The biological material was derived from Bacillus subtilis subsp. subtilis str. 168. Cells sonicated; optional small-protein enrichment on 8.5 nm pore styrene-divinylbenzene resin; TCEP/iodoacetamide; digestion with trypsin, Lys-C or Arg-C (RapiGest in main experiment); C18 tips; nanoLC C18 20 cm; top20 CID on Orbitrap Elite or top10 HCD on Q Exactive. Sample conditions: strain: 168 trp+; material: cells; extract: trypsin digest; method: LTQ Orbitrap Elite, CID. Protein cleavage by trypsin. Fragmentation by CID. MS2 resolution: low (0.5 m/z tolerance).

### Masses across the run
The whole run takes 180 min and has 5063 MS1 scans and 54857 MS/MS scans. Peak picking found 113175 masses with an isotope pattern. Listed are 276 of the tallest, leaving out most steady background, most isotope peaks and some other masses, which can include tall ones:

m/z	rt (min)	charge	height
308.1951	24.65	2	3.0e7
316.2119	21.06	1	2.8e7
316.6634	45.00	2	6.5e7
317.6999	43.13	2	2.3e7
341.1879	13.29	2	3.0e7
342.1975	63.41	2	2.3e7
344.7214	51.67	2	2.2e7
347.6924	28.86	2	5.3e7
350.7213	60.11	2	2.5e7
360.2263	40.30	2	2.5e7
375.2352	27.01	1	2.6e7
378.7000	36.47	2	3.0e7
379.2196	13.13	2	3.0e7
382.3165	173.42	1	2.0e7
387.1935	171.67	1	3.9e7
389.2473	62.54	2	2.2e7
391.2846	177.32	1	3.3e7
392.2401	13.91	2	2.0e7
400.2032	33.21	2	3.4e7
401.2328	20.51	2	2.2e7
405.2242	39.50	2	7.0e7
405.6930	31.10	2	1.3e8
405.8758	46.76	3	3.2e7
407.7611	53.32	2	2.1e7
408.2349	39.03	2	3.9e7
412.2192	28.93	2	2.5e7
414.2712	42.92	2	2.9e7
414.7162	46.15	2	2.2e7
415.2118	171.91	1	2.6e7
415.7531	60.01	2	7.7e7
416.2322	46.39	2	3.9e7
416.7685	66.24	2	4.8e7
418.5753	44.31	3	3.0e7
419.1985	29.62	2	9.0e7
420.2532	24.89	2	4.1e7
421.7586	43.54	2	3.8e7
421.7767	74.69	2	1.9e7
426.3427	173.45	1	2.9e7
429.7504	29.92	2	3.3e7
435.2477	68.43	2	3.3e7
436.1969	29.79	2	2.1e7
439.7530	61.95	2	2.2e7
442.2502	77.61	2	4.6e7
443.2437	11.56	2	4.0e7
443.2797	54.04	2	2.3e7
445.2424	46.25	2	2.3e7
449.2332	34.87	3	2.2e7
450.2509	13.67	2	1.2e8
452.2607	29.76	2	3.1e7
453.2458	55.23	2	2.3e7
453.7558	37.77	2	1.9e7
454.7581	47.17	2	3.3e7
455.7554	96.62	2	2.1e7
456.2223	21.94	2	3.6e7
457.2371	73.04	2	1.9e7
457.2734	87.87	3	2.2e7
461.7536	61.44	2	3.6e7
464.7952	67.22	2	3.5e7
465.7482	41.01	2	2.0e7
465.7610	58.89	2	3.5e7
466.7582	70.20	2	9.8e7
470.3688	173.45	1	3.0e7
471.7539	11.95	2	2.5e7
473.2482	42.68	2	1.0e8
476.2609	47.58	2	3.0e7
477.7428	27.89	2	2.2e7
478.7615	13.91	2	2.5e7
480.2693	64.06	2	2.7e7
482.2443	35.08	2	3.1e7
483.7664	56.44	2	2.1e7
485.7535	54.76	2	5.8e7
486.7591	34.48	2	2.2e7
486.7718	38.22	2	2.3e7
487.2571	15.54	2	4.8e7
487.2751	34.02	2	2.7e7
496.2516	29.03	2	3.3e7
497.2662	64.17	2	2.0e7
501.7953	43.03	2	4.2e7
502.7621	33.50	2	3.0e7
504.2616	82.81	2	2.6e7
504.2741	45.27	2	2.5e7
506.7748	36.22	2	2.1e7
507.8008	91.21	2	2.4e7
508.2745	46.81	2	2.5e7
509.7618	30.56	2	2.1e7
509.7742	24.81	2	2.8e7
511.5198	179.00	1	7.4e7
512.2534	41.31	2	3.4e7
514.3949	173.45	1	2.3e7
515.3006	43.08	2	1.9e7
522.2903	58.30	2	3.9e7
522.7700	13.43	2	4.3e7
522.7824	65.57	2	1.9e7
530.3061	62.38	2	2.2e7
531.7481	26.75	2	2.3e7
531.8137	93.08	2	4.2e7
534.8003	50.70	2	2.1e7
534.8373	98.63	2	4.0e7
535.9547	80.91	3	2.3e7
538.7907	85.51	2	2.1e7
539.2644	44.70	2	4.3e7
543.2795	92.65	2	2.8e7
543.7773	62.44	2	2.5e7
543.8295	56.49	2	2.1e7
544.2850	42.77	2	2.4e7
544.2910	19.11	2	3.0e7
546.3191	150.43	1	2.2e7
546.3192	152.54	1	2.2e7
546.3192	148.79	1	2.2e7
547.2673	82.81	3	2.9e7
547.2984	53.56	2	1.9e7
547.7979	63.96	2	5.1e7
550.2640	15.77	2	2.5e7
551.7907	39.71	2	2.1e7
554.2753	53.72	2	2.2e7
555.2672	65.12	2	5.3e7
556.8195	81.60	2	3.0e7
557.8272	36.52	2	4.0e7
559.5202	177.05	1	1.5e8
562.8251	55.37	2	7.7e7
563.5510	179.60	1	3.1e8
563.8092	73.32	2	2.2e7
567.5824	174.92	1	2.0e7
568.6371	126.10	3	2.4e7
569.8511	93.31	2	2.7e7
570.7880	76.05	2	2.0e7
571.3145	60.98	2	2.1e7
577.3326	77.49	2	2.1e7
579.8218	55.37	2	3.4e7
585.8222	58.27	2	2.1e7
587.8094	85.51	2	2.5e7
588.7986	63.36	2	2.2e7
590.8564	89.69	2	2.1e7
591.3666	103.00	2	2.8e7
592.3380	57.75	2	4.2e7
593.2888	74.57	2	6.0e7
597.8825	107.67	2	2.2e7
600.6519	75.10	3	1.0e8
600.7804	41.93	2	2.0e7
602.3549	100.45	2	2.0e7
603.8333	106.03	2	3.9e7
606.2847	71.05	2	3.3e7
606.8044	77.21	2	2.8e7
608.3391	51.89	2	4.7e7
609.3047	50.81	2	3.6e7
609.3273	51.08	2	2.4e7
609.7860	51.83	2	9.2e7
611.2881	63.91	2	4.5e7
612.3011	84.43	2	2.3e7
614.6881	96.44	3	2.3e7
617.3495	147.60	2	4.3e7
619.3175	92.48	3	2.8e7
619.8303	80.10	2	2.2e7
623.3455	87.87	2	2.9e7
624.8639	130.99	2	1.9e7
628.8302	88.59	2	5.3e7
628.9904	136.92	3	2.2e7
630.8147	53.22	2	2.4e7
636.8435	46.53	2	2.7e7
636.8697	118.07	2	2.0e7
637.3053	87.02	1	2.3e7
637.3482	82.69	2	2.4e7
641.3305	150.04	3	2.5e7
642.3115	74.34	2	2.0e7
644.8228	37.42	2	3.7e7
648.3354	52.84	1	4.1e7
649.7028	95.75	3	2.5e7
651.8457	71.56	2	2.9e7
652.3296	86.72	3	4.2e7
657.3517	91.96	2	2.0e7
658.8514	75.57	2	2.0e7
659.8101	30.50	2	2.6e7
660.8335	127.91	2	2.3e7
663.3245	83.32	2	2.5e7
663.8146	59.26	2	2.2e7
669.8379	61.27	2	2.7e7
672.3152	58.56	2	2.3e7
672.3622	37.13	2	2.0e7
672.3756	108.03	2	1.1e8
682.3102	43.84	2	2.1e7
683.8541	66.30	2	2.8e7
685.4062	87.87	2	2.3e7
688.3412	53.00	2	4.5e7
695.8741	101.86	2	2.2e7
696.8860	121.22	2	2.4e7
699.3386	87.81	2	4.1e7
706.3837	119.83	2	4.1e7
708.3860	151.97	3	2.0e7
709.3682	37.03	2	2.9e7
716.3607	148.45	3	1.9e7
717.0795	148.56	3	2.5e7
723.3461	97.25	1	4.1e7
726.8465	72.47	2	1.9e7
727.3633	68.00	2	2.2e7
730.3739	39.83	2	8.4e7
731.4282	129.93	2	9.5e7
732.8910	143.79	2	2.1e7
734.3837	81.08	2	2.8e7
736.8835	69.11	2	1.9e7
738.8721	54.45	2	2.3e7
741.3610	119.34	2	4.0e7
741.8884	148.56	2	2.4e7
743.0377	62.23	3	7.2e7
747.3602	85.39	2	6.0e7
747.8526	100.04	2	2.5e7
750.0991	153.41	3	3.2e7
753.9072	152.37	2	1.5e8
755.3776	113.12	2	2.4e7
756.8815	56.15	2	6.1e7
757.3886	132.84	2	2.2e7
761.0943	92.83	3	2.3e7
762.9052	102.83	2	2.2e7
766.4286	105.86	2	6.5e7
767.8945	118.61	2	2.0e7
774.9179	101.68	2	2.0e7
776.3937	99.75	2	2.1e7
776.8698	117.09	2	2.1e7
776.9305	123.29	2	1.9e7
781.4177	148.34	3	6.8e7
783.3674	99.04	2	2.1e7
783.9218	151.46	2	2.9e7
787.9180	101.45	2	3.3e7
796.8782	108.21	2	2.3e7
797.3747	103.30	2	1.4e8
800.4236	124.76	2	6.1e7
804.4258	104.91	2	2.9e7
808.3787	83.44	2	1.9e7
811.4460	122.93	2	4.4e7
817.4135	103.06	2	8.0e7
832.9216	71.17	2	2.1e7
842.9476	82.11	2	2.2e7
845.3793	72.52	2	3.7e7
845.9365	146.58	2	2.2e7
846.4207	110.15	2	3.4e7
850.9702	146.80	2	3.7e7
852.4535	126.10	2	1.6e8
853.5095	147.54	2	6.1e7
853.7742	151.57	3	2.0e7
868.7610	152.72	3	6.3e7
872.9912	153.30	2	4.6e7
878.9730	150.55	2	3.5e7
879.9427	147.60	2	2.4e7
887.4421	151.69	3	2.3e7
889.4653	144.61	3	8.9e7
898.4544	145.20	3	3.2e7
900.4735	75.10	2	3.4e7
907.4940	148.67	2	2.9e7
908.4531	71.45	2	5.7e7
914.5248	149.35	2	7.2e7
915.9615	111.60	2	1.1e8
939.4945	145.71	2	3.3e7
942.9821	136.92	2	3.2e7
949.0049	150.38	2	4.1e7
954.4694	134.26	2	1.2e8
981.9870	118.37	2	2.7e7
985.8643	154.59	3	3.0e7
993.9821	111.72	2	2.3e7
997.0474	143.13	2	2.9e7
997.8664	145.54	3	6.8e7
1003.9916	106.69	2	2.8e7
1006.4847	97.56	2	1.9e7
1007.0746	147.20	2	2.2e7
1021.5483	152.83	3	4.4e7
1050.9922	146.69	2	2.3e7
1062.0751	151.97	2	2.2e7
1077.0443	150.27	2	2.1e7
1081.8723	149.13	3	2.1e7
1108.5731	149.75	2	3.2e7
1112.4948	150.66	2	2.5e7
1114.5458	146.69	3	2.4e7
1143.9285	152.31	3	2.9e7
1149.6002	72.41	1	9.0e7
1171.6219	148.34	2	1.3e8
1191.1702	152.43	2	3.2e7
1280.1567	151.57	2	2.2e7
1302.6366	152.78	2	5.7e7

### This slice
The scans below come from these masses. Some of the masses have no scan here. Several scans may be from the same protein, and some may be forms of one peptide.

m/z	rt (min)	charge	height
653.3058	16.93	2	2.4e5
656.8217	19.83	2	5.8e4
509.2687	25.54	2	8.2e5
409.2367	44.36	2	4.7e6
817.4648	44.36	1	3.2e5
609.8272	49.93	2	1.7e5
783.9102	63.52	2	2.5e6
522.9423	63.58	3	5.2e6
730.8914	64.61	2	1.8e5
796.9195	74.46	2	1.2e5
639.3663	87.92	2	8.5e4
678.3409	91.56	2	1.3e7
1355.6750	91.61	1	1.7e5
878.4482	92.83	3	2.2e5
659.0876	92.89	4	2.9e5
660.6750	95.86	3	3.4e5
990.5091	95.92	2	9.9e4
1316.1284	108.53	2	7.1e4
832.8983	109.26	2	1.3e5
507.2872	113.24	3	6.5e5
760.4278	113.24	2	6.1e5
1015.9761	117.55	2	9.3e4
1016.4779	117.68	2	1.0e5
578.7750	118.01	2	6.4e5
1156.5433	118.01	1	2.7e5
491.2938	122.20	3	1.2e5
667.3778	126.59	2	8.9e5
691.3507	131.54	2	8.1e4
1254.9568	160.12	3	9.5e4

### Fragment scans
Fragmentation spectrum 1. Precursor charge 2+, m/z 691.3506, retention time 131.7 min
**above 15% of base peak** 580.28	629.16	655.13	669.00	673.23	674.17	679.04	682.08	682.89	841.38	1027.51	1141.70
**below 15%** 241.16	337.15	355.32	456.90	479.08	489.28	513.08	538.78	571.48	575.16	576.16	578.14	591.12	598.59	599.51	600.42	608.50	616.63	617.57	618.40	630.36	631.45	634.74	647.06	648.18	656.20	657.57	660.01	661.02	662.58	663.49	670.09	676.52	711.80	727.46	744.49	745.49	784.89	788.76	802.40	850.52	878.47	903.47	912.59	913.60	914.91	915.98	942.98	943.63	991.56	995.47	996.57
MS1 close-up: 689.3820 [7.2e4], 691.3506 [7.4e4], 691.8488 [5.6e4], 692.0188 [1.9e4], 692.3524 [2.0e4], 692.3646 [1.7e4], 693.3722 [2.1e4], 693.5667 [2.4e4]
Best match: [+26.0157]-ITNWNFTNFAK
Confidence in the match: 0.65
Other possibilities: none
Peak identities:
580.28,y5
727.46,y6
841.38,y7
1027.51,y8
1141.70,y9
571.48,y9^2
241.16,b2
802.40,b6
903.47,b7
337.15,b3-H2O
682.08,prec-H2O^2

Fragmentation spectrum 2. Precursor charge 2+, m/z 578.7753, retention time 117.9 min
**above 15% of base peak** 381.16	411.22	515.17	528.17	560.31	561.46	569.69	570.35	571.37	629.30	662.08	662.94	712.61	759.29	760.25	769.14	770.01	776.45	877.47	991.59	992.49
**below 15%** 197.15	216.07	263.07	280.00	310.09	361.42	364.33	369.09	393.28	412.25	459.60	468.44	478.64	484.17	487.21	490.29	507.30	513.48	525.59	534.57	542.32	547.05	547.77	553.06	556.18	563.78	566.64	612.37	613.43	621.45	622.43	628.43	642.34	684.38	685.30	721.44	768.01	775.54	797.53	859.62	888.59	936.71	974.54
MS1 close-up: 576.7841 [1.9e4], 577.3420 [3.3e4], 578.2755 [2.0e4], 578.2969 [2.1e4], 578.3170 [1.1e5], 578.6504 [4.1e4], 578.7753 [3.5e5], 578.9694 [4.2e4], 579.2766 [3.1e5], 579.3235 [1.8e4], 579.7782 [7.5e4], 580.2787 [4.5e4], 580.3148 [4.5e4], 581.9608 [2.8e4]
Best match: ITNWNFTNF
Confidence in the match: 0.99
Other possibilities: none
Peak identities:
280.00,y2
381.16,y3
528.17,y4
642.34,y5
515.17,b4
629.30,b5
776.45,b6
877.47,b7
991.59,b8
263.07,y2-NH3
197.15,b2-H2O
612.37,b5-NH3
759.29,b6-NH3
974.54,b8-NH3
569.69,prec-H2O^2

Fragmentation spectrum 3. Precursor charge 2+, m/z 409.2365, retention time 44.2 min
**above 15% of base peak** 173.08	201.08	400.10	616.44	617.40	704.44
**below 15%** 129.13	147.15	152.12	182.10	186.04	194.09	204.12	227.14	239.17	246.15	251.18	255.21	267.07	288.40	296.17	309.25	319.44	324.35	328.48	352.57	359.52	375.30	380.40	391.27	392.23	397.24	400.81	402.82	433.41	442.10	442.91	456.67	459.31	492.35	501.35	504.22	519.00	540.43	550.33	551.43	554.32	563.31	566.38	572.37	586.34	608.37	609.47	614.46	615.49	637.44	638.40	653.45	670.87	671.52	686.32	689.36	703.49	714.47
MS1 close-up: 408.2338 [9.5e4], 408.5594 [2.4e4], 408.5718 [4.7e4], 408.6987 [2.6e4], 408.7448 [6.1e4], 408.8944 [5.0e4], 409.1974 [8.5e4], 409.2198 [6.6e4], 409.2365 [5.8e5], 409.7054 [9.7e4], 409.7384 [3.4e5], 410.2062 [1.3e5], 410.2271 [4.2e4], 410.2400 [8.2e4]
Best match: ISIEEVK
Confidence in the match: 0.99
Other possibilities: none
Peak identities:
147.15,y1
246.15,y2
375.30,y3
504.22,y4
617.40,y5
704.44,y6
201.08,b2
572.37,b5
671.52,b6
129.13,y1-H2O
686.32,y6-H2O
296.17,b3-H2O
554.32,b5-H2O
653.45,b6-H2O
173.08,a2
400.10,prec-H2O^2

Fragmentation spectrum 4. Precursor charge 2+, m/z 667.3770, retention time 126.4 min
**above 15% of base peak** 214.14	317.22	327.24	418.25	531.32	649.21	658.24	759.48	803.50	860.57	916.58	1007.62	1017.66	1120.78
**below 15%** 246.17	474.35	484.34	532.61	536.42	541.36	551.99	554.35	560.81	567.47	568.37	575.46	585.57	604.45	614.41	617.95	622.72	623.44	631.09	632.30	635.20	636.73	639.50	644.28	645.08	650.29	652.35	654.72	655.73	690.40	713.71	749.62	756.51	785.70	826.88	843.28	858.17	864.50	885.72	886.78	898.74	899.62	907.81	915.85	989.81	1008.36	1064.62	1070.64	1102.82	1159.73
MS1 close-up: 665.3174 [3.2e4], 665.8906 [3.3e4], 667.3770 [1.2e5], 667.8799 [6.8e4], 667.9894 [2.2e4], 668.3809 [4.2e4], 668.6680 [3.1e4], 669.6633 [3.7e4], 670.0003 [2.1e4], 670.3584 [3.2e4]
Best match: [+57.0215]-GVIFTDILTAAR
Confidence in the match: 0.70
Other possibilities: none
Peak identities:
246.17,y2
317.22,y3
418.25,y4
531.32,y5
759.48,y7
860.57,y8
1007.62,y9
1120.78,y10
560.81,y10^2
214.14,b2
327.24,b3
474.35,b4
575.46,b5
690.40,b6
803.50,b7
916.58,b8
1017.66,b9
1159.73,b11
1070.64,b10-H2O
658.24,prec-H2O^2

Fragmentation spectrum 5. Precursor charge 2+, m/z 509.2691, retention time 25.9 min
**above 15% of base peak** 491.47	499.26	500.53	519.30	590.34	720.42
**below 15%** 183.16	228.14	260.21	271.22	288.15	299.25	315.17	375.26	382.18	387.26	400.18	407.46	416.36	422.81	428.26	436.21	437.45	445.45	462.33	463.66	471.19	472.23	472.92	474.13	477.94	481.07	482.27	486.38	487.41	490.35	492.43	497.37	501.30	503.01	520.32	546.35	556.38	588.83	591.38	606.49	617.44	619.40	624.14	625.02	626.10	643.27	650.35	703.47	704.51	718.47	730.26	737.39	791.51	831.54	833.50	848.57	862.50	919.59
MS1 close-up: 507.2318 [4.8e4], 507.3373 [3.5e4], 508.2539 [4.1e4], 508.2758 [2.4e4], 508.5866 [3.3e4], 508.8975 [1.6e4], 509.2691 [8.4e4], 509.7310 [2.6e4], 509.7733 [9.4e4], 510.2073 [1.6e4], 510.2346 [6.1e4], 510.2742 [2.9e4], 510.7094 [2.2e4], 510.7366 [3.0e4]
Best match: GEQIAGSSIR
Confidence in the match: 0.99
Other possibilities: none
Peak identities:
288.15,y2
375.26,y3
462.33,y4
519.30,y5
590.34,y6
703.47,y7
831.54,y8
416.36,y8^2
315.17,b3
428.26,b4
499.26,b5
556.38,b6
643.27,b7
271.22,y2-NH3
482.27,b5-NH3
400.18,a4
500.53,prec-H2O^2
520.32,y5 M+1
591.38,y6 M+1
704.51,y7 M+1

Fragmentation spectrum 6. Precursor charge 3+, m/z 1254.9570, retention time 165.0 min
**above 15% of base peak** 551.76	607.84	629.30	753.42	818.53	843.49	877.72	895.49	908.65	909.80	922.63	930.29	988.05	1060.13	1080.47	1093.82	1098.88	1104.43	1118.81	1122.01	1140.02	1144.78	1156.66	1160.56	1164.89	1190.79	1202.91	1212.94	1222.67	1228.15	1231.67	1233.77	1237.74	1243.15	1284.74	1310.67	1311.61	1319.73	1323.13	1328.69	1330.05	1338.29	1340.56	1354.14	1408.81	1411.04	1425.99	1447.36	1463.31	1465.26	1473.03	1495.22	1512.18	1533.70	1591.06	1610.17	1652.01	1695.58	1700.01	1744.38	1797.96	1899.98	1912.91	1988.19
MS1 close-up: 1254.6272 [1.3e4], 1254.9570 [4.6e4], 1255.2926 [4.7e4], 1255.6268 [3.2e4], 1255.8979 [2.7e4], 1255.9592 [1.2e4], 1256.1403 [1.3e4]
Best match: DAVFNIISEVITGDNASVTYGAVDNLSSGVTTYVNR selected as M+1
Confidence in the match: 0.55
Other possibilities: none
Peak identities:
753.42,y6
1310.67,y12
1425.99,y13
908.65,y17^2
1144.78,y22^2
1495.22,y29^2
1340.56,b26^2
1408.81,y13-NH3
843.49,b8-NH3
1284.74,b12-H2O
1160.56,b23-H2O^2 or b23-NH3^2
1311.61,y12 M+1

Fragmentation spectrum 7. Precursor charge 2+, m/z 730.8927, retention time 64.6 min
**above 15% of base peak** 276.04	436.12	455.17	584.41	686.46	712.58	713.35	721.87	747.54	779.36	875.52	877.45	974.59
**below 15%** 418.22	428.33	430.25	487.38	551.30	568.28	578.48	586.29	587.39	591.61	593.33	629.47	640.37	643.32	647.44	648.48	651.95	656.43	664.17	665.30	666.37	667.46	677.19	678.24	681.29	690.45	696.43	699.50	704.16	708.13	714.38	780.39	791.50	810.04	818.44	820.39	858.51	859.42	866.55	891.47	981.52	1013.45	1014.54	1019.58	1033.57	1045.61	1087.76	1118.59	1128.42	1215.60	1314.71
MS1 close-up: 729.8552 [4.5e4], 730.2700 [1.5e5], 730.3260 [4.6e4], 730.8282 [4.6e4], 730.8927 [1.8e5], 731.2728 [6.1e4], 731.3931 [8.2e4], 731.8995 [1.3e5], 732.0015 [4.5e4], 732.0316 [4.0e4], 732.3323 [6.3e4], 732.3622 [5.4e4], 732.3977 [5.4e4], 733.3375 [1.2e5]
Best match: GTEQAVQYPLQVK
Confidence in the match: 0.99
Other possibilities: none
Peak identities:
487.38,y4
584.41,y5
747.54,y6
875.52,y7
974.59,y8
1045.61,y9
651.95,y11^2
586.29,b6
714.38,b7
877.45,b8
1215.60,b11
1314.71,b12
858.51,y7-NH3
568.28,b6-H2O
696.43,b7-H2O
859.42,b8-H2O
686.46,a7
721.87,prec-H2O^2

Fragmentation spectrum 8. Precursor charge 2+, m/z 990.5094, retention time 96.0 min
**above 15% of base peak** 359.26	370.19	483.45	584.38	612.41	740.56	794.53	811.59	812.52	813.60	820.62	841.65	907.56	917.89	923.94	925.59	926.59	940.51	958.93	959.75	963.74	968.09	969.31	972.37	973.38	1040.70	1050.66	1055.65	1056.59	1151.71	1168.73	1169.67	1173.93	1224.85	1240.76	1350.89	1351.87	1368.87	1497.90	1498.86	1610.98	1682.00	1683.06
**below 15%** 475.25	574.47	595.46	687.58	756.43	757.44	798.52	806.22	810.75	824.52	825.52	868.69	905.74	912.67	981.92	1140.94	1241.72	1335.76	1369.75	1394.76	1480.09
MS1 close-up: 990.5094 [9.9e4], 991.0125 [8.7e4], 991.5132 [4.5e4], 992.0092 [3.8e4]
Best match: [+57.0215]-LQALEQAEDLPMPKPDK
Confidence in the match: 0.90
Other possibilities: none
Peak identities:
359.26,y3
584.38,y5
812.52,y7
925.59,y8
1040.70,y9
1169.67,y10
1240.76,y11
1368.87,y12
1497.90,y13
1610.98,y14
806.22,y14^2
1682.00,y15
841.65,y15^2
905.74,y16^2
370.19,b3
483.45,b4
612.41,b5
740.56,b6
811.59,b7
940.51,b8
1055.65,b9
1168.73,b10
595.46,b5-NH3
794.53,b7-NH3 or y7-H2O
1151.71,b10-NH3 or y10-H2O
981.92,prec-H2O^2
813.60,y7 M+1
926.59,y8 M+1
1056.59,b9 M+1
1241.72,y11 M+1
1369.75,y12 M+1
1498.86,y13 M+1
1683.06,y15 M+1

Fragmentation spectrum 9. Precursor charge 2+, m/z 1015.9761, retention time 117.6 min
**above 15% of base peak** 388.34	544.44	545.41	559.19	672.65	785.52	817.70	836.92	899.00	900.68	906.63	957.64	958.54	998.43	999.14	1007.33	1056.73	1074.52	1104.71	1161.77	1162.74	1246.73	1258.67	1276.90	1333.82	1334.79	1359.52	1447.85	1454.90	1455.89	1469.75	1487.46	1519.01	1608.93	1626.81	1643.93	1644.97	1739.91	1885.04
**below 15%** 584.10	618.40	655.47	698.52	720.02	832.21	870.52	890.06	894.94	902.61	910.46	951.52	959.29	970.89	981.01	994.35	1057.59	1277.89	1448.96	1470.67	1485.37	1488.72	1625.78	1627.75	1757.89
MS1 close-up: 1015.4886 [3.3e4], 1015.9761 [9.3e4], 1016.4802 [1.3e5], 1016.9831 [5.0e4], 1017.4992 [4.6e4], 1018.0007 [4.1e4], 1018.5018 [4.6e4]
Best match: SFYDANGDGFGDLQGVIQK
Confidence in the match: 0.99
Other possibilities: none
Peak identities:
388.34,y3
544.44,y5
672.65,y6
785.52,y7
900.68,y8
957.64,y9
1104.71,y10
1161.77,y11
1276.90,y12
1333.82,y13
1447.85,y14
1519.01,y15
817.70,y16^2
899.00,y17^2
698.52,b6
870.52,b8
1074.52,b10
1246.73,b12
1643.93,b16
1885.04,b18
655.47,y6-NH3
890.06,y17-H2O^2
910.46,b9-NH3
1469.75,b14-H2O
1625.78,b16-H2O
1626.81,b16-NH3
1739.91,b17-NH3
1007.33,prec-H2O^2
545.41,y5 M+1
958.54,y9 M+1
1162.74,y11 M+1
1277.89,y12 M+1
1334.79,y13 M+1
1448.96,y14 M+1
1627.75,b16-NH3 M+1
1644.97,b16 M+1

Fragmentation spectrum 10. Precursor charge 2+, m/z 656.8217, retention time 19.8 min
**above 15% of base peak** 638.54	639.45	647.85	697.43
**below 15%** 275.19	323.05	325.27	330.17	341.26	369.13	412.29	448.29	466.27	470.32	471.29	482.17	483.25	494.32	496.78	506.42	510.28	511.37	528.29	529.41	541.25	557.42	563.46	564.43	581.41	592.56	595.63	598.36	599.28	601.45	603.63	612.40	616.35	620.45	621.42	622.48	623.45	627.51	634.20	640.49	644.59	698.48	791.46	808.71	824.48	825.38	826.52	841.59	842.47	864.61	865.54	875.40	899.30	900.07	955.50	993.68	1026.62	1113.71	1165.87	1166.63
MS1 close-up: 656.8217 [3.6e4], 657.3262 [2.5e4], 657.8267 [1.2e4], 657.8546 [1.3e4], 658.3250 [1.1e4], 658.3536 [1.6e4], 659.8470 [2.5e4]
Best match: QASAEEPEPVQK
Confidence in the match: 0.99
Other possibilities: none
Peak identities:
471.29,y4
697.43,y6
826.52,y7
955.50,y8
1026.62,y9
1113.71,y10
557.42,y10^2
616.35,b6
842.47,b8
341.26,b4-NH3
470.32,b5-NH3
598.36,b6-H2O
599.28,b6-NH3
330.17,a4
647.85,prec-H2O^2
698.48,y6 M+1

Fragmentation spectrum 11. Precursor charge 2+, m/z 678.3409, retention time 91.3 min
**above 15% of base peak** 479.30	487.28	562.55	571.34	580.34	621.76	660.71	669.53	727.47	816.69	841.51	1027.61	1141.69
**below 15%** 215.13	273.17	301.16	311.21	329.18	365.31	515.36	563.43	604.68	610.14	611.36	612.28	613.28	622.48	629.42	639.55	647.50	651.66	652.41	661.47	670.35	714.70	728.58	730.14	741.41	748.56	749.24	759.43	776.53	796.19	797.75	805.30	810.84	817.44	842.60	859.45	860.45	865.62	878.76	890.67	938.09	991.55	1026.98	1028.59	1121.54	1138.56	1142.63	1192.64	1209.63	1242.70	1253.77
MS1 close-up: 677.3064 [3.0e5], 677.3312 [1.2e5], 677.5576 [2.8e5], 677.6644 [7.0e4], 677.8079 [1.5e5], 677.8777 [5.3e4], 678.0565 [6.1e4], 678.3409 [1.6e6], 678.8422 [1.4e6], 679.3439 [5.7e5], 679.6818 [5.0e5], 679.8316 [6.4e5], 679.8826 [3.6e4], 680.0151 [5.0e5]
Compared with scan 2, this peptide measures about 199.13 Da heavier. Recurring here: scan 2's b4, b5, b6 and b8. Shifted by that mass: scan 2's y2 to 479.30 (y4 here), y3 to 580.34 (y5 here), y4 to 727.47 (y6 here), y5 to 841.51 (y7 here).
Best match: ITNWNFTNFAK
Confidence in the match: 0.99
Other possibilities: none
Peak identities:
365.31,y3
479.30,y4
580.34,y5
727.47,y6
841.51,y7
1027.61,y8
1141.69,y9
571.34,y9^2
1242.70,y10
621.76,y10^2
215.13,b2
329.18,b3
515.36,b4
629.42,b5
776.53,b6
991.55,b8
1138.56,b9
1209.63,b10
562.55,y9-H2O^2
311.21,b3-H2O
611.36,b5-H2O
612.28,b5-NH3
759.43,b6-NH3
859.45,b7-H2O
860.45,b7-NH3
1121.54,b9-NH3
1192.64,b10-NH3
487.28,a4
748.56,a6
669.53,prec-H2O^2
728.58,y6 M+1
842.60,y7 M+1
1028.59,y8 M+1
1142.63,y9 M+1

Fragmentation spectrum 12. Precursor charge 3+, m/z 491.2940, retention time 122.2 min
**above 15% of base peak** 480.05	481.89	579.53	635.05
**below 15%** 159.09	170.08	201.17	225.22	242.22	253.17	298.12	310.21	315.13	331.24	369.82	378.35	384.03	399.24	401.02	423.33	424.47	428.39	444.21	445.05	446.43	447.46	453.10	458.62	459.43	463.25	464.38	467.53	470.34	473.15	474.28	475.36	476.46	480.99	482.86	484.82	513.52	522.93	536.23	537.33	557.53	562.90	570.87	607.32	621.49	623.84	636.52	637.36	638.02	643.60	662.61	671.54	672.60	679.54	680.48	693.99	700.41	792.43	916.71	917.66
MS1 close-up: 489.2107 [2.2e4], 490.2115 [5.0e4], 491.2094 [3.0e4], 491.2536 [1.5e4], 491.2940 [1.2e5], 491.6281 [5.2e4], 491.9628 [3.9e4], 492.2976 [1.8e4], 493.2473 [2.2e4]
Best match: WQIKPFDLIALK
Confidence in the match: 0.99
Other possibilities: none
Peak identities:
444.21,y4
557.53,y5
916.71,y8
579.53,y10^2
643.60,y11^2
315.13,b2
298.12,b2-NH3
636.52,b5-NH3
445.05,y4 M+1
637.36,b5-NH3 M+1
917.66,y8 M+1

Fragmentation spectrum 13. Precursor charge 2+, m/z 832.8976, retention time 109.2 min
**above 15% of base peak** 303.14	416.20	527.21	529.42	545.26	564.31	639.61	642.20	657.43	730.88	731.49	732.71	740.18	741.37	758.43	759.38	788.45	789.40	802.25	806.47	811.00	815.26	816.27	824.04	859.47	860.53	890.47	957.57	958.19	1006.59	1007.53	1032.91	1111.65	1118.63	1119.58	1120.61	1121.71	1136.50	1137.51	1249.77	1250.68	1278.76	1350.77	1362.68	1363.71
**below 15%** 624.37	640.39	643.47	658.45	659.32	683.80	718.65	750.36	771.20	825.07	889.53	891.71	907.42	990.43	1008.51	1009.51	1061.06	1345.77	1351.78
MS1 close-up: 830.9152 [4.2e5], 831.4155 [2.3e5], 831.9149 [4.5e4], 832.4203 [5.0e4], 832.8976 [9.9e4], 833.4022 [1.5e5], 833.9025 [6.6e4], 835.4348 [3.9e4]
Best match: GEQTENFTTQIIHF
Confidence in the match: 0.99
Other possibilities: none
Peak identities:
303.14,y2
529.42,y4
657.43,y5
758.43,y6
859.47,y7
1006.59,y8
1120.61,y9
1249.77,y10
1350.77,y11
740.18,y12^2
545.26,b5
659.32,b6
806.47,b7
907.42,b8
1136.50,b10
1362.68,b12
750.36,b13^2
527.21,b5-H2O
642.20,b6-NH3
890.47,b8-NH3
990.43,b9-H2O
1119.58,b10-NH3
416.20,b4 or y3
824.04,prec-H2O^2
658.45,y5 M+1
759.38,y6 M+1
860.53,y7 M+1
1007.53,y8 M+1
1121.71,y9 M+1
1137.51,b10 M+1
1250.68,y10 M+1
1351.78,y11 M+1
1363.71,b12 M+1

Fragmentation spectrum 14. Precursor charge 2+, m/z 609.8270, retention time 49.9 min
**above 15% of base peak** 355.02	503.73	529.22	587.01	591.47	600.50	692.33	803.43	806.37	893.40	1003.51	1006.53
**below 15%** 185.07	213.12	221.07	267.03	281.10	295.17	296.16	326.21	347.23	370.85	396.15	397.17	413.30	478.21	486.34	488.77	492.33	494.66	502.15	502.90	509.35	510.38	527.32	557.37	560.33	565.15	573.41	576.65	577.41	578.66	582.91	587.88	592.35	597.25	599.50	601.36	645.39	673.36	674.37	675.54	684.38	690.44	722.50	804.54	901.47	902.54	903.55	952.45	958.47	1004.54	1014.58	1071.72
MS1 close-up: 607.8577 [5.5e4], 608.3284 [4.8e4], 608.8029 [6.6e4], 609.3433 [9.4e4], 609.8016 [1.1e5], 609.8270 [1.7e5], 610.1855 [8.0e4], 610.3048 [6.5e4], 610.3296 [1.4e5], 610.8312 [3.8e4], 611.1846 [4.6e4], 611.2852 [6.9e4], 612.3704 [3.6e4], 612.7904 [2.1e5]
Best match: VLISNYPQER
Confidence in the match: 0.99
Other possibilities: none
Peak identities:
529.22,y4
692.33,y5
806.37,y6
893.40,y7
1006.53,y8
503.73,y8^2
560.33,y9^2
213.12,b2
326.21,b3
413.30,b4
527.32,b5
690.44,b6
509.35,b5-H2O
510.38,b5-NH3
673.36,b6-NH3
185.07,a2
600.50,prec-H2O^2

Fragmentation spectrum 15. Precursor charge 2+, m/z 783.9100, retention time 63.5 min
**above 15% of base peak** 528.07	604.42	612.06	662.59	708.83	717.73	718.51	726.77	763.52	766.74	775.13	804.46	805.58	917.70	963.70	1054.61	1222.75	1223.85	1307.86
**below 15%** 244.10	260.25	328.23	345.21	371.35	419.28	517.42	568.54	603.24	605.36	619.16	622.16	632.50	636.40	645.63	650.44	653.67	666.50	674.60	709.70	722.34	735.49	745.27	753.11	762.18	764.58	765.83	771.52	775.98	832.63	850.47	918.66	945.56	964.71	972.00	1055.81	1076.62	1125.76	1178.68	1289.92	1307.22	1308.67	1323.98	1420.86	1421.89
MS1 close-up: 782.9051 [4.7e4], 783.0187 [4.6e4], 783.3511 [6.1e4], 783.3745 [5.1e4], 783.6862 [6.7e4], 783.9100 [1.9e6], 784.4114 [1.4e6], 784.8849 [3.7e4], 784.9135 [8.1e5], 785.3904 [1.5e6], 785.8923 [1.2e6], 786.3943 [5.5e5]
Best match: DQTPAHLSLSQELK
Confidence in the match: 0.99
Other possibilities: none
Peak identities:
260.25,y2
517.42,y4
604.42,y5
717.73,y6
804.46,y7
917.70,y8
1054.61,y9
528.07,y9^2
1125.76,y10
1222.75,y11
612.06,y11^2
1323.98,y12
662.59,y12^2
726.77,y13^2
244.10,b2
345.21,b3
650.44,b6
763.52,b7
850.47,b8
963.70,b9
1178.68,b11
1307.86,b12
1420.86,b13
371.35,y3-H2O
603.24,y11-H2O^2
653.67,y12-H2O^2
328.23,b3-NH3
632.50,b6-H2O
832.63,b8-H2O
945.56,b9-H2O
1289.92,b12-H2O
735.49,a7
775.13,prec-H2O^2
605.36,y5 M+1
764.58,b7 M+1
805.58,y7 M+1
918.66,y8 M+1
964.71,b9 M+1
1055.81,y9 M+1
1223.85,y11 M+1
1308.67,b12 M+1
1421.89,b13 M+1

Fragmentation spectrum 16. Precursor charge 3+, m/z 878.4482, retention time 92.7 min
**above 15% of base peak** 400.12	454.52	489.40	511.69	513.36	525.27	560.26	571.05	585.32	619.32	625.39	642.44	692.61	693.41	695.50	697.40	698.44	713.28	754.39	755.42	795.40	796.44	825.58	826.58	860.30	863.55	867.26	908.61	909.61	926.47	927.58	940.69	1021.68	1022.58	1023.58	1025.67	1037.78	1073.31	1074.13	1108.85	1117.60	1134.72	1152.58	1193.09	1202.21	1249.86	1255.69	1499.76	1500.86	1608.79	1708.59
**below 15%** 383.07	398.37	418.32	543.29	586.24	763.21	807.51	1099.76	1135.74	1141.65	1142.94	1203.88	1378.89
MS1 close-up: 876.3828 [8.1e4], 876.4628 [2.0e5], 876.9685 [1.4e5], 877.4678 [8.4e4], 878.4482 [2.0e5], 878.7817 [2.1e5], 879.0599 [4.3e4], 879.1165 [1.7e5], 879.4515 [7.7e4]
Best match: ARGDANPILLIDEDDVTAGHAASVGR
Confidence in the match: 0.99
Other possibilities: none
Peak identities:
418.32,y4
489.40,y5
560.26,y6
697.40,y7
754.39,y8
825.58,y9
926.47,y10
1025.67,y11
513.36,y11^2
571.05,y12^2
1255.69,y13
1499.76,y15
863.55,y17^2
1203.88,y24^2
400.12,b4
585.32,b6
795.40,b8
398.37,b8^2
908.61,b9
1021.68,b10
511.69,b10^2
1134.72,b11
1249.86,b12
625.39,b12^2
1378.89,b13
1608.79,b15
940.69,b18^2
1037.78,b20^2
1073.31,b21^2
543.29,y6-NH3
1099.76,b22-H2O^2
1108.85,b22^2 or y22-H2O^2
1117.60,y22^2 or b11-NH3
586.24,b6 M+1
698.44,y7 M+1
755.42,y8 M+1
796.44,b8 M+1
826.58,y9 M+1
909.61,b9 M+1
927.58,y10 M+1
1022.58,b10 M+1
1135.74,b11 M+1
1500.86,y15 M+1

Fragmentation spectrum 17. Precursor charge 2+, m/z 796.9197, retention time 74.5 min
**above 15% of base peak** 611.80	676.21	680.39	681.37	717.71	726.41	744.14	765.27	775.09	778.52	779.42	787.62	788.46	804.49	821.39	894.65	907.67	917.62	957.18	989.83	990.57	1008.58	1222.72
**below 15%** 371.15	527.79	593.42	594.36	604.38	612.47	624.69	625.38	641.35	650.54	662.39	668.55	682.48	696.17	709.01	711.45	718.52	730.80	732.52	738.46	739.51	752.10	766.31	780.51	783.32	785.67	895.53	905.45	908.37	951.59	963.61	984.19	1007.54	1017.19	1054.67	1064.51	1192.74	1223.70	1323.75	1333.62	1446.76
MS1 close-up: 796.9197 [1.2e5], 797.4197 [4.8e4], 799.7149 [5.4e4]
Compared with scan 15, this peptide measures about 26.02 Da heavier. Recurring here: that scan's y5, y7, y8, y9, y11, y11^2 and y12. Moved by the same mass: scan 15's b3 to 371.15, b12 to 1333.62, b13 to 1446.76.
Best match: [+26.0157]-DQTPAHLSLSQELK
Confidence in the match: 0.80
Other possibilities: none
Peak identities:
604.38,y5
804.49,y7
917.62,y8
1054.67,y9
1222.72,y11
611.80,y11^2
1323.75,y12
371.15,b3
1333.62,b12
1446.76,b13
717.71,y13-H2O^2 or y6
787.62,prec-H2O^2
1223.70,y11 M+1

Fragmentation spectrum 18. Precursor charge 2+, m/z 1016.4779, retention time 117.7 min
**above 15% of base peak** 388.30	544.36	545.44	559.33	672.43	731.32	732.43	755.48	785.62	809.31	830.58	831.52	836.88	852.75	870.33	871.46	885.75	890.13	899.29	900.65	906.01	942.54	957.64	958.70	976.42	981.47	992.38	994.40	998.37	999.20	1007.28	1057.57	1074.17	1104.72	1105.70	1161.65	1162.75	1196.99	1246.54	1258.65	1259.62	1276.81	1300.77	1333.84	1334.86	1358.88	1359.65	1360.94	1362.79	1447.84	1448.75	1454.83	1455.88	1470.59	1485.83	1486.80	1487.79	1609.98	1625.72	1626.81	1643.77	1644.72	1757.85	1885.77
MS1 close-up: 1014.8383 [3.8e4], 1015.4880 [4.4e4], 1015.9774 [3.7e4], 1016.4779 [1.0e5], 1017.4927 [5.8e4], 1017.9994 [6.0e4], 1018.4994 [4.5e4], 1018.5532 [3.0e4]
Best match: SFYDANGDGFGDLQGVIQK selected as M+1
Confidence in the match: 0.99
Other possibilities: none
Peak identities:
388.30,y3
544.36,y5
672.43,y6
785.62,y7
900.65,y8
957.64,y9
1104.72,y10
1161.65,y11
1276.81,y12
1333.84,y13
1447.84,y14
899.29,y17^2
755.48,b7
870.33,b8
1246.54,b12
1359.65,b13
1643.77,b16
1258.65,y12-H2O
890.13,y17-H2O^2
1470.59,b14-NH3
1625.72,b16-H2O
1626.81,b16-NH3
1007.28,prec-H2O^2
545.44,y5 M+1
958.70,y9 M+1
1162.75,y11 M+1
1259.62,y12-H2O M+1
1334.86,y13 M+1
1448.75,y14 M+1
1644.72,b16 M+1

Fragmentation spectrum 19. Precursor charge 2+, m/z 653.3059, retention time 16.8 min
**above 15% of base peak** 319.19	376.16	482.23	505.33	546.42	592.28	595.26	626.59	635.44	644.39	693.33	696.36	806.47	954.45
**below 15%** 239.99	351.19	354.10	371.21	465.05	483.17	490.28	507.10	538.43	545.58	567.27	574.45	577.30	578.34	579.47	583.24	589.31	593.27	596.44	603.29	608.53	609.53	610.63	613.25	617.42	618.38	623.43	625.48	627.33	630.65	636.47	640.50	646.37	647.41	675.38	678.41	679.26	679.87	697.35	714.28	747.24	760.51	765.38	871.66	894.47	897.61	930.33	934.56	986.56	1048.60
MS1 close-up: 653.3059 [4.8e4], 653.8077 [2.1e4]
Best match: EQNQLTSESNR
Confidence in the match: 0.99
Other possibilities: none
Peak identities:
376.16,y3
505.33,y4
592.28,y5
693.33,y6
806.47,y7
934.56,y8
1048.60,y9
613.25,b5
714.28,b6
930.33,b8
675.38,y6-H2O
354.10,b3-H2O
482.23,b4-H2O
595.26,b5-H2O
696.36,b6-H2O
644.39,prec-H2O^2
593.27,y5 M+1
596.44,b5-H2O M+1

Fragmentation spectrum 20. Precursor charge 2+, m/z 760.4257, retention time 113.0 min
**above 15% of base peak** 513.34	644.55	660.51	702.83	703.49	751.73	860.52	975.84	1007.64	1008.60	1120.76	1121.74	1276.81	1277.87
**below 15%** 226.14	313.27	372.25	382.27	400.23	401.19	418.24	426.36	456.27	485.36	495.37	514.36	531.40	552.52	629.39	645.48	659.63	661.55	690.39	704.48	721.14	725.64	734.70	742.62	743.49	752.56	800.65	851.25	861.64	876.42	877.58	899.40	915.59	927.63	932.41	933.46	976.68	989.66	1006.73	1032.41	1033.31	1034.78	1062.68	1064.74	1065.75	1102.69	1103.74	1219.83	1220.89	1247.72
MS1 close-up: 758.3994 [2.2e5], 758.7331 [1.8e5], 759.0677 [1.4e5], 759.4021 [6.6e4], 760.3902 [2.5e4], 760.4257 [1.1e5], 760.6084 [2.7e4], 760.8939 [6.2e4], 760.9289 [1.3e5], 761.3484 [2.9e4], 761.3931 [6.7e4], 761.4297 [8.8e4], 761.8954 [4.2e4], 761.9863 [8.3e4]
Best match: DKGVIFTDILTAAR
Confidence in the match: 0.99
Other possibilities: none
Peak identities:
418.24,y4
531.40,y5
644.55,y6
860.52,y8
1007.64,y9
1120.76,y10
1219.83,y11
1276.81,y12
400.23,b4
513.34,b5
660.51,b6
876.42,b8
1102.69,b10
226.14,b2-H2O
382.27,b4-H2O
372.25,a4
485.36,a5
989.66,b9 or y9-H2O
751.73,prec-H2O^2
645.48,y6 M+1
661.55,b6 M+1
861.64,y8 M+1
877.58,b8 M+1
1008.60,y9 M+1
1121.74,y10 M+1
1220.89,y11 M+1
1277.87,y12 M+1

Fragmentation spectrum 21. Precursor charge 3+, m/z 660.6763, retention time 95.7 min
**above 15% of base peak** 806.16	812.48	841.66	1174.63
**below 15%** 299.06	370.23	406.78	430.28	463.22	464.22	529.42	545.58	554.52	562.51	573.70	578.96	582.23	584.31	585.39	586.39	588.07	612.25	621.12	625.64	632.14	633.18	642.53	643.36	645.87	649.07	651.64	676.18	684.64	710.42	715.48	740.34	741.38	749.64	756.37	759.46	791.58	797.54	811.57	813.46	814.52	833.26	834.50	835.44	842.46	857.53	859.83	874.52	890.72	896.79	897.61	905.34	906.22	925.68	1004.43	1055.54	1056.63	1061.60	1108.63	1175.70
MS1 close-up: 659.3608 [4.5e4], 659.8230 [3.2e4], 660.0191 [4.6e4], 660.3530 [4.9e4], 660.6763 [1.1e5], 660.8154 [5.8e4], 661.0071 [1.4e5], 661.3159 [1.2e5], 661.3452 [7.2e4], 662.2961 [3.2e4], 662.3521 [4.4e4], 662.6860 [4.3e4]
The same neutral mass as scan 8, at another charge and at about the same time. The peaks in common include that scan's b3, b9, y5, y7, y8, y14^2 and y15^2.
Best match: [+57.0215]-LQALEQAEDLPMPKPDK
Confidence in the match: 0.85
Other possibilities: none
Peak identities:
584.31,y5
715.48,y6
812.48,y7
925.68,y8
749.64,y13^2
806.16,y14^2
841.66,y15^2
370.23,b3
1055.54,b9
896.79,y16-H2O^2 or y16-NH3^2
813.46,y7 M+1
1056.63,b9 M+1

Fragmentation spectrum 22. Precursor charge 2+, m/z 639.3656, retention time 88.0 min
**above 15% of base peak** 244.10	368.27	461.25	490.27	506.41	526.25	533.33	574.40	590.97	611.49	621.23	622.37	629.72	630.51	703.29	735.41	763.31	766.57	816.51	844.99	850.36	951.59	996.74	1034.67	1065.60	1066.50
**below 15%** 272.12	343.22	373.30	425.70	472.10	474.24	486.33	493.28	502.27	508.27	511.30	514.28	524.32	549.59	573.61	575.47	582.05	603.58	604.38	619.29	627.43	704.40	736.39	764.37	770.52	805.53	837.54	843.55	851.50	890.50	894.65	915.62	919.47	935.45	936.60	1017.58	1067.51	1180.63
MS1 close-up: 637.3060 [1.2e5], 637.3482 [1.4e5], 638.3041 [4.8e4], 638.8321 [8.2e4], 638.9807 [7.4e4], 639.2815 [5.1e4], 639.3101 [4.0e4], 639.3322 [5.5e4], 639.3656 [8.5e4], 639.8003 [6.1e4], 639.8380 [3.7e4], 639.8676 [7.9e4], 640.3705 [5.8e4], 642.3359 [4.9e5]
Best match: LVNGGAFLYVPK
Confidence in the match: 0.99
Other possibilities: none
Peak identities:
244.10,y2
343.22,y3
506.41,y4
766.57,y6
837.54,y7
894.65,y8
951.59,y9
1065.60,y10
533.33,y10^2
1034.67,b10
1017.58,b10-NH3
630.51,prec-H2O^2
1066.50,y10 M+1

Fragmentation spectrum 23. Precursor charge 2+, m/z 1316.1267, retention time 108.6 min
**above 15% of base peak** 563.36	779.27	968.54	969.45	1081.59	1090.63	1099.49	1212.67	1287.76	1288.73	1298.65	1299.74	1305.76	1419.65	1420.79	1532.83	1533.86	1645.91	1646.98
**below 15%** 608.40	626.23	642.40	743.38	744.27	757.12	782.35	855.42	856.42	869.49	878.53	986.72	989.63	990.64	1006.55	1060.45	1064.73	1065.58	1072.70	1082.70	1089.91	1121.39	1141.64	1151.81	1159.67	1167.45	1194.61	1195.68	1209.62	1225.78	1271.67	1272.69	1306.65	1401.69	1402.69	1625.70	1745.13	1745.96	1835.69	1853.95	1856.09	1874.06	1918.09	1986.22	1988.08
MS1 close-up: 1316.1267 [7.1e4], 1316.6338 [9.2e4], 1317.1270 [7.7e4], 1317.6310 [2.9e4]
Best match: EGLTQDDQVILNPSDQVTDGMEVK
Confidence in the match: 0.90
Other possibilities: none
Peak identities:
563.36,y5
779.27,y7
878.53,y8
1006.55,y9
1305.76,y12
1419.65,y13
1532.83,y14
1645.91,y15
1988.08,y18
1099.49,b10
1212.67,b11
1625.70,b15
1401.69,y13-H2O
1856.09,y17-NH3
626.23,b6-H2O
869.49,b8-H2O
968.54,b9-H2O
1081.59,b10-H2O
1194.61,b11-H2O
1306.65,y12 M+1
1420.79,y13 M+1
1533.86,y14 M+1
1646.98,y15 M+1

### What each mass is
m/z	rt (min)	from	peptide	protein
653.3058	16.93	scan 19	EQNQLTSESNR	yknX
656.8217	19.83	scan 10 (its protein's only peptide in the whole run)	QASAEEPEPVQK	ytlQ (rests on one peptide)
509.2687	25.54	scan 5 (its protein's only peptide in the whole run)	GEQIAGSSIR	iscS2 (rests on one peptide)
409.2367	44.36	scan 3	ISIEEVK	gatC
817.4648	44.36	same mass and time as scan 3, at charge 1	ISIEEVK	gatC
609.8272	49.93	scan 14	VLISNYPQER	malL
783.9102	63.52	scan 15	DQTPAHLSLSQELK	sufD
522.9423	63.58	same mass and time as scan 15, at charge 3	DQTPAHLSLSQELK	sufD
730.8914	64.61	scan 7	GTEQAVQYPLQVK	yknX
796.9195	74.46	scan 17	[+26.0157]-DQTPAHLSLSQELK (uncertain)	sufD, if the peptide is right
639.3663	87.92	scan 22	LVNGGAFLYVPK	sufD
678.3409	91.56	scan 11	ITNWNFTNFAK	sufD
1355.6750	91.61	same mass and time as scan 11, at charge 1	ITNWNFTNFAK	sufD
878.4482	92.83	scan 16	ARGDANPILLIDEDDVTAGHAASVGR	sufD
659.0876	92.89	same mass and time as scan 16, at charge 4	ARGDANPILLIDEDDVTAGHAASVGR	sufD
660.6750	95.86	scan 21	[+57.0215]-LQALEQAEDLPMPKPDK	sufD
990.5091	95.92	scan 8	[+57.0215]-LQALEQAEDLPMPKPDK	sufD
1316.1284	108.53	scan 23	EGLTQDDQVILNPSDQVTDGMEVK	yknX
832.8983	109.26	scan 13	GEQTENFTTQIIHF	sufD
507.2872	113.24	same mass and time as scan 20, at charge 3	DKGVIFTDILTAAR	sufD
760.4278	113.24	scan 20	DKGVIFTDILTAAR	sufD
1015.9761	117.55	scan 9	SFYDANGDGFGDLQGVIQK	malL
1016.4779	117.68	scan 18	SFYDANGDGFGDLQGVIQK selected as M+1	malL
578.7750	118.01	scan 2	ITNWNFTNF	sufD
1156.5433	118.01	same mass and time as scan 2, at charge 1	ITNWNFTNF	sufD
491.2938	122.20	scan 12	WQIKPFDLIALK	malL
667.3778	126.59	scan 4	[+57.0215]-GVIFTDILTAAR (uncertain)	sufD, if the peptide is right
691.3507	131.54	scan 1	[+26.0157]-ITNWNFTNFAK (uncertain)	sufD, if the peptide is right
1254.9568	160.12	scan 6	DAVFNIISEVITGDNASVTYGAVDNLSSGVTTYVNR selected as M+1 (uncertain)	sufD, if the peptide is right

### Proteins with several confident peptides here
- Scans 2, 8, 11, 13, 15, 16, 20, 21 and 22: 8 peptides of Iron-sulfur cluster assembly protein SufD (sufD, O32165). These scans cover residues 32-48, 51-61, 97-124, 153-164, 296-309 and 359-384 of its 437 residues. Scans 1, 4, 6 and 17 may belong here too.
- Scans 7, 19 and 23: 3 peptides of Putative efflux system component YknX (yknX, O31710). These scans cover residues 104-114, 272-284 and 353-376 of its 377 residues.
- Scans 9, 12, 14 and 18: 3 peptides of Oligo-1,6-glucosidase 1 (malL, O06994). These scans cover residues 17-35, 297-308 and 533-542 of its 561 residues.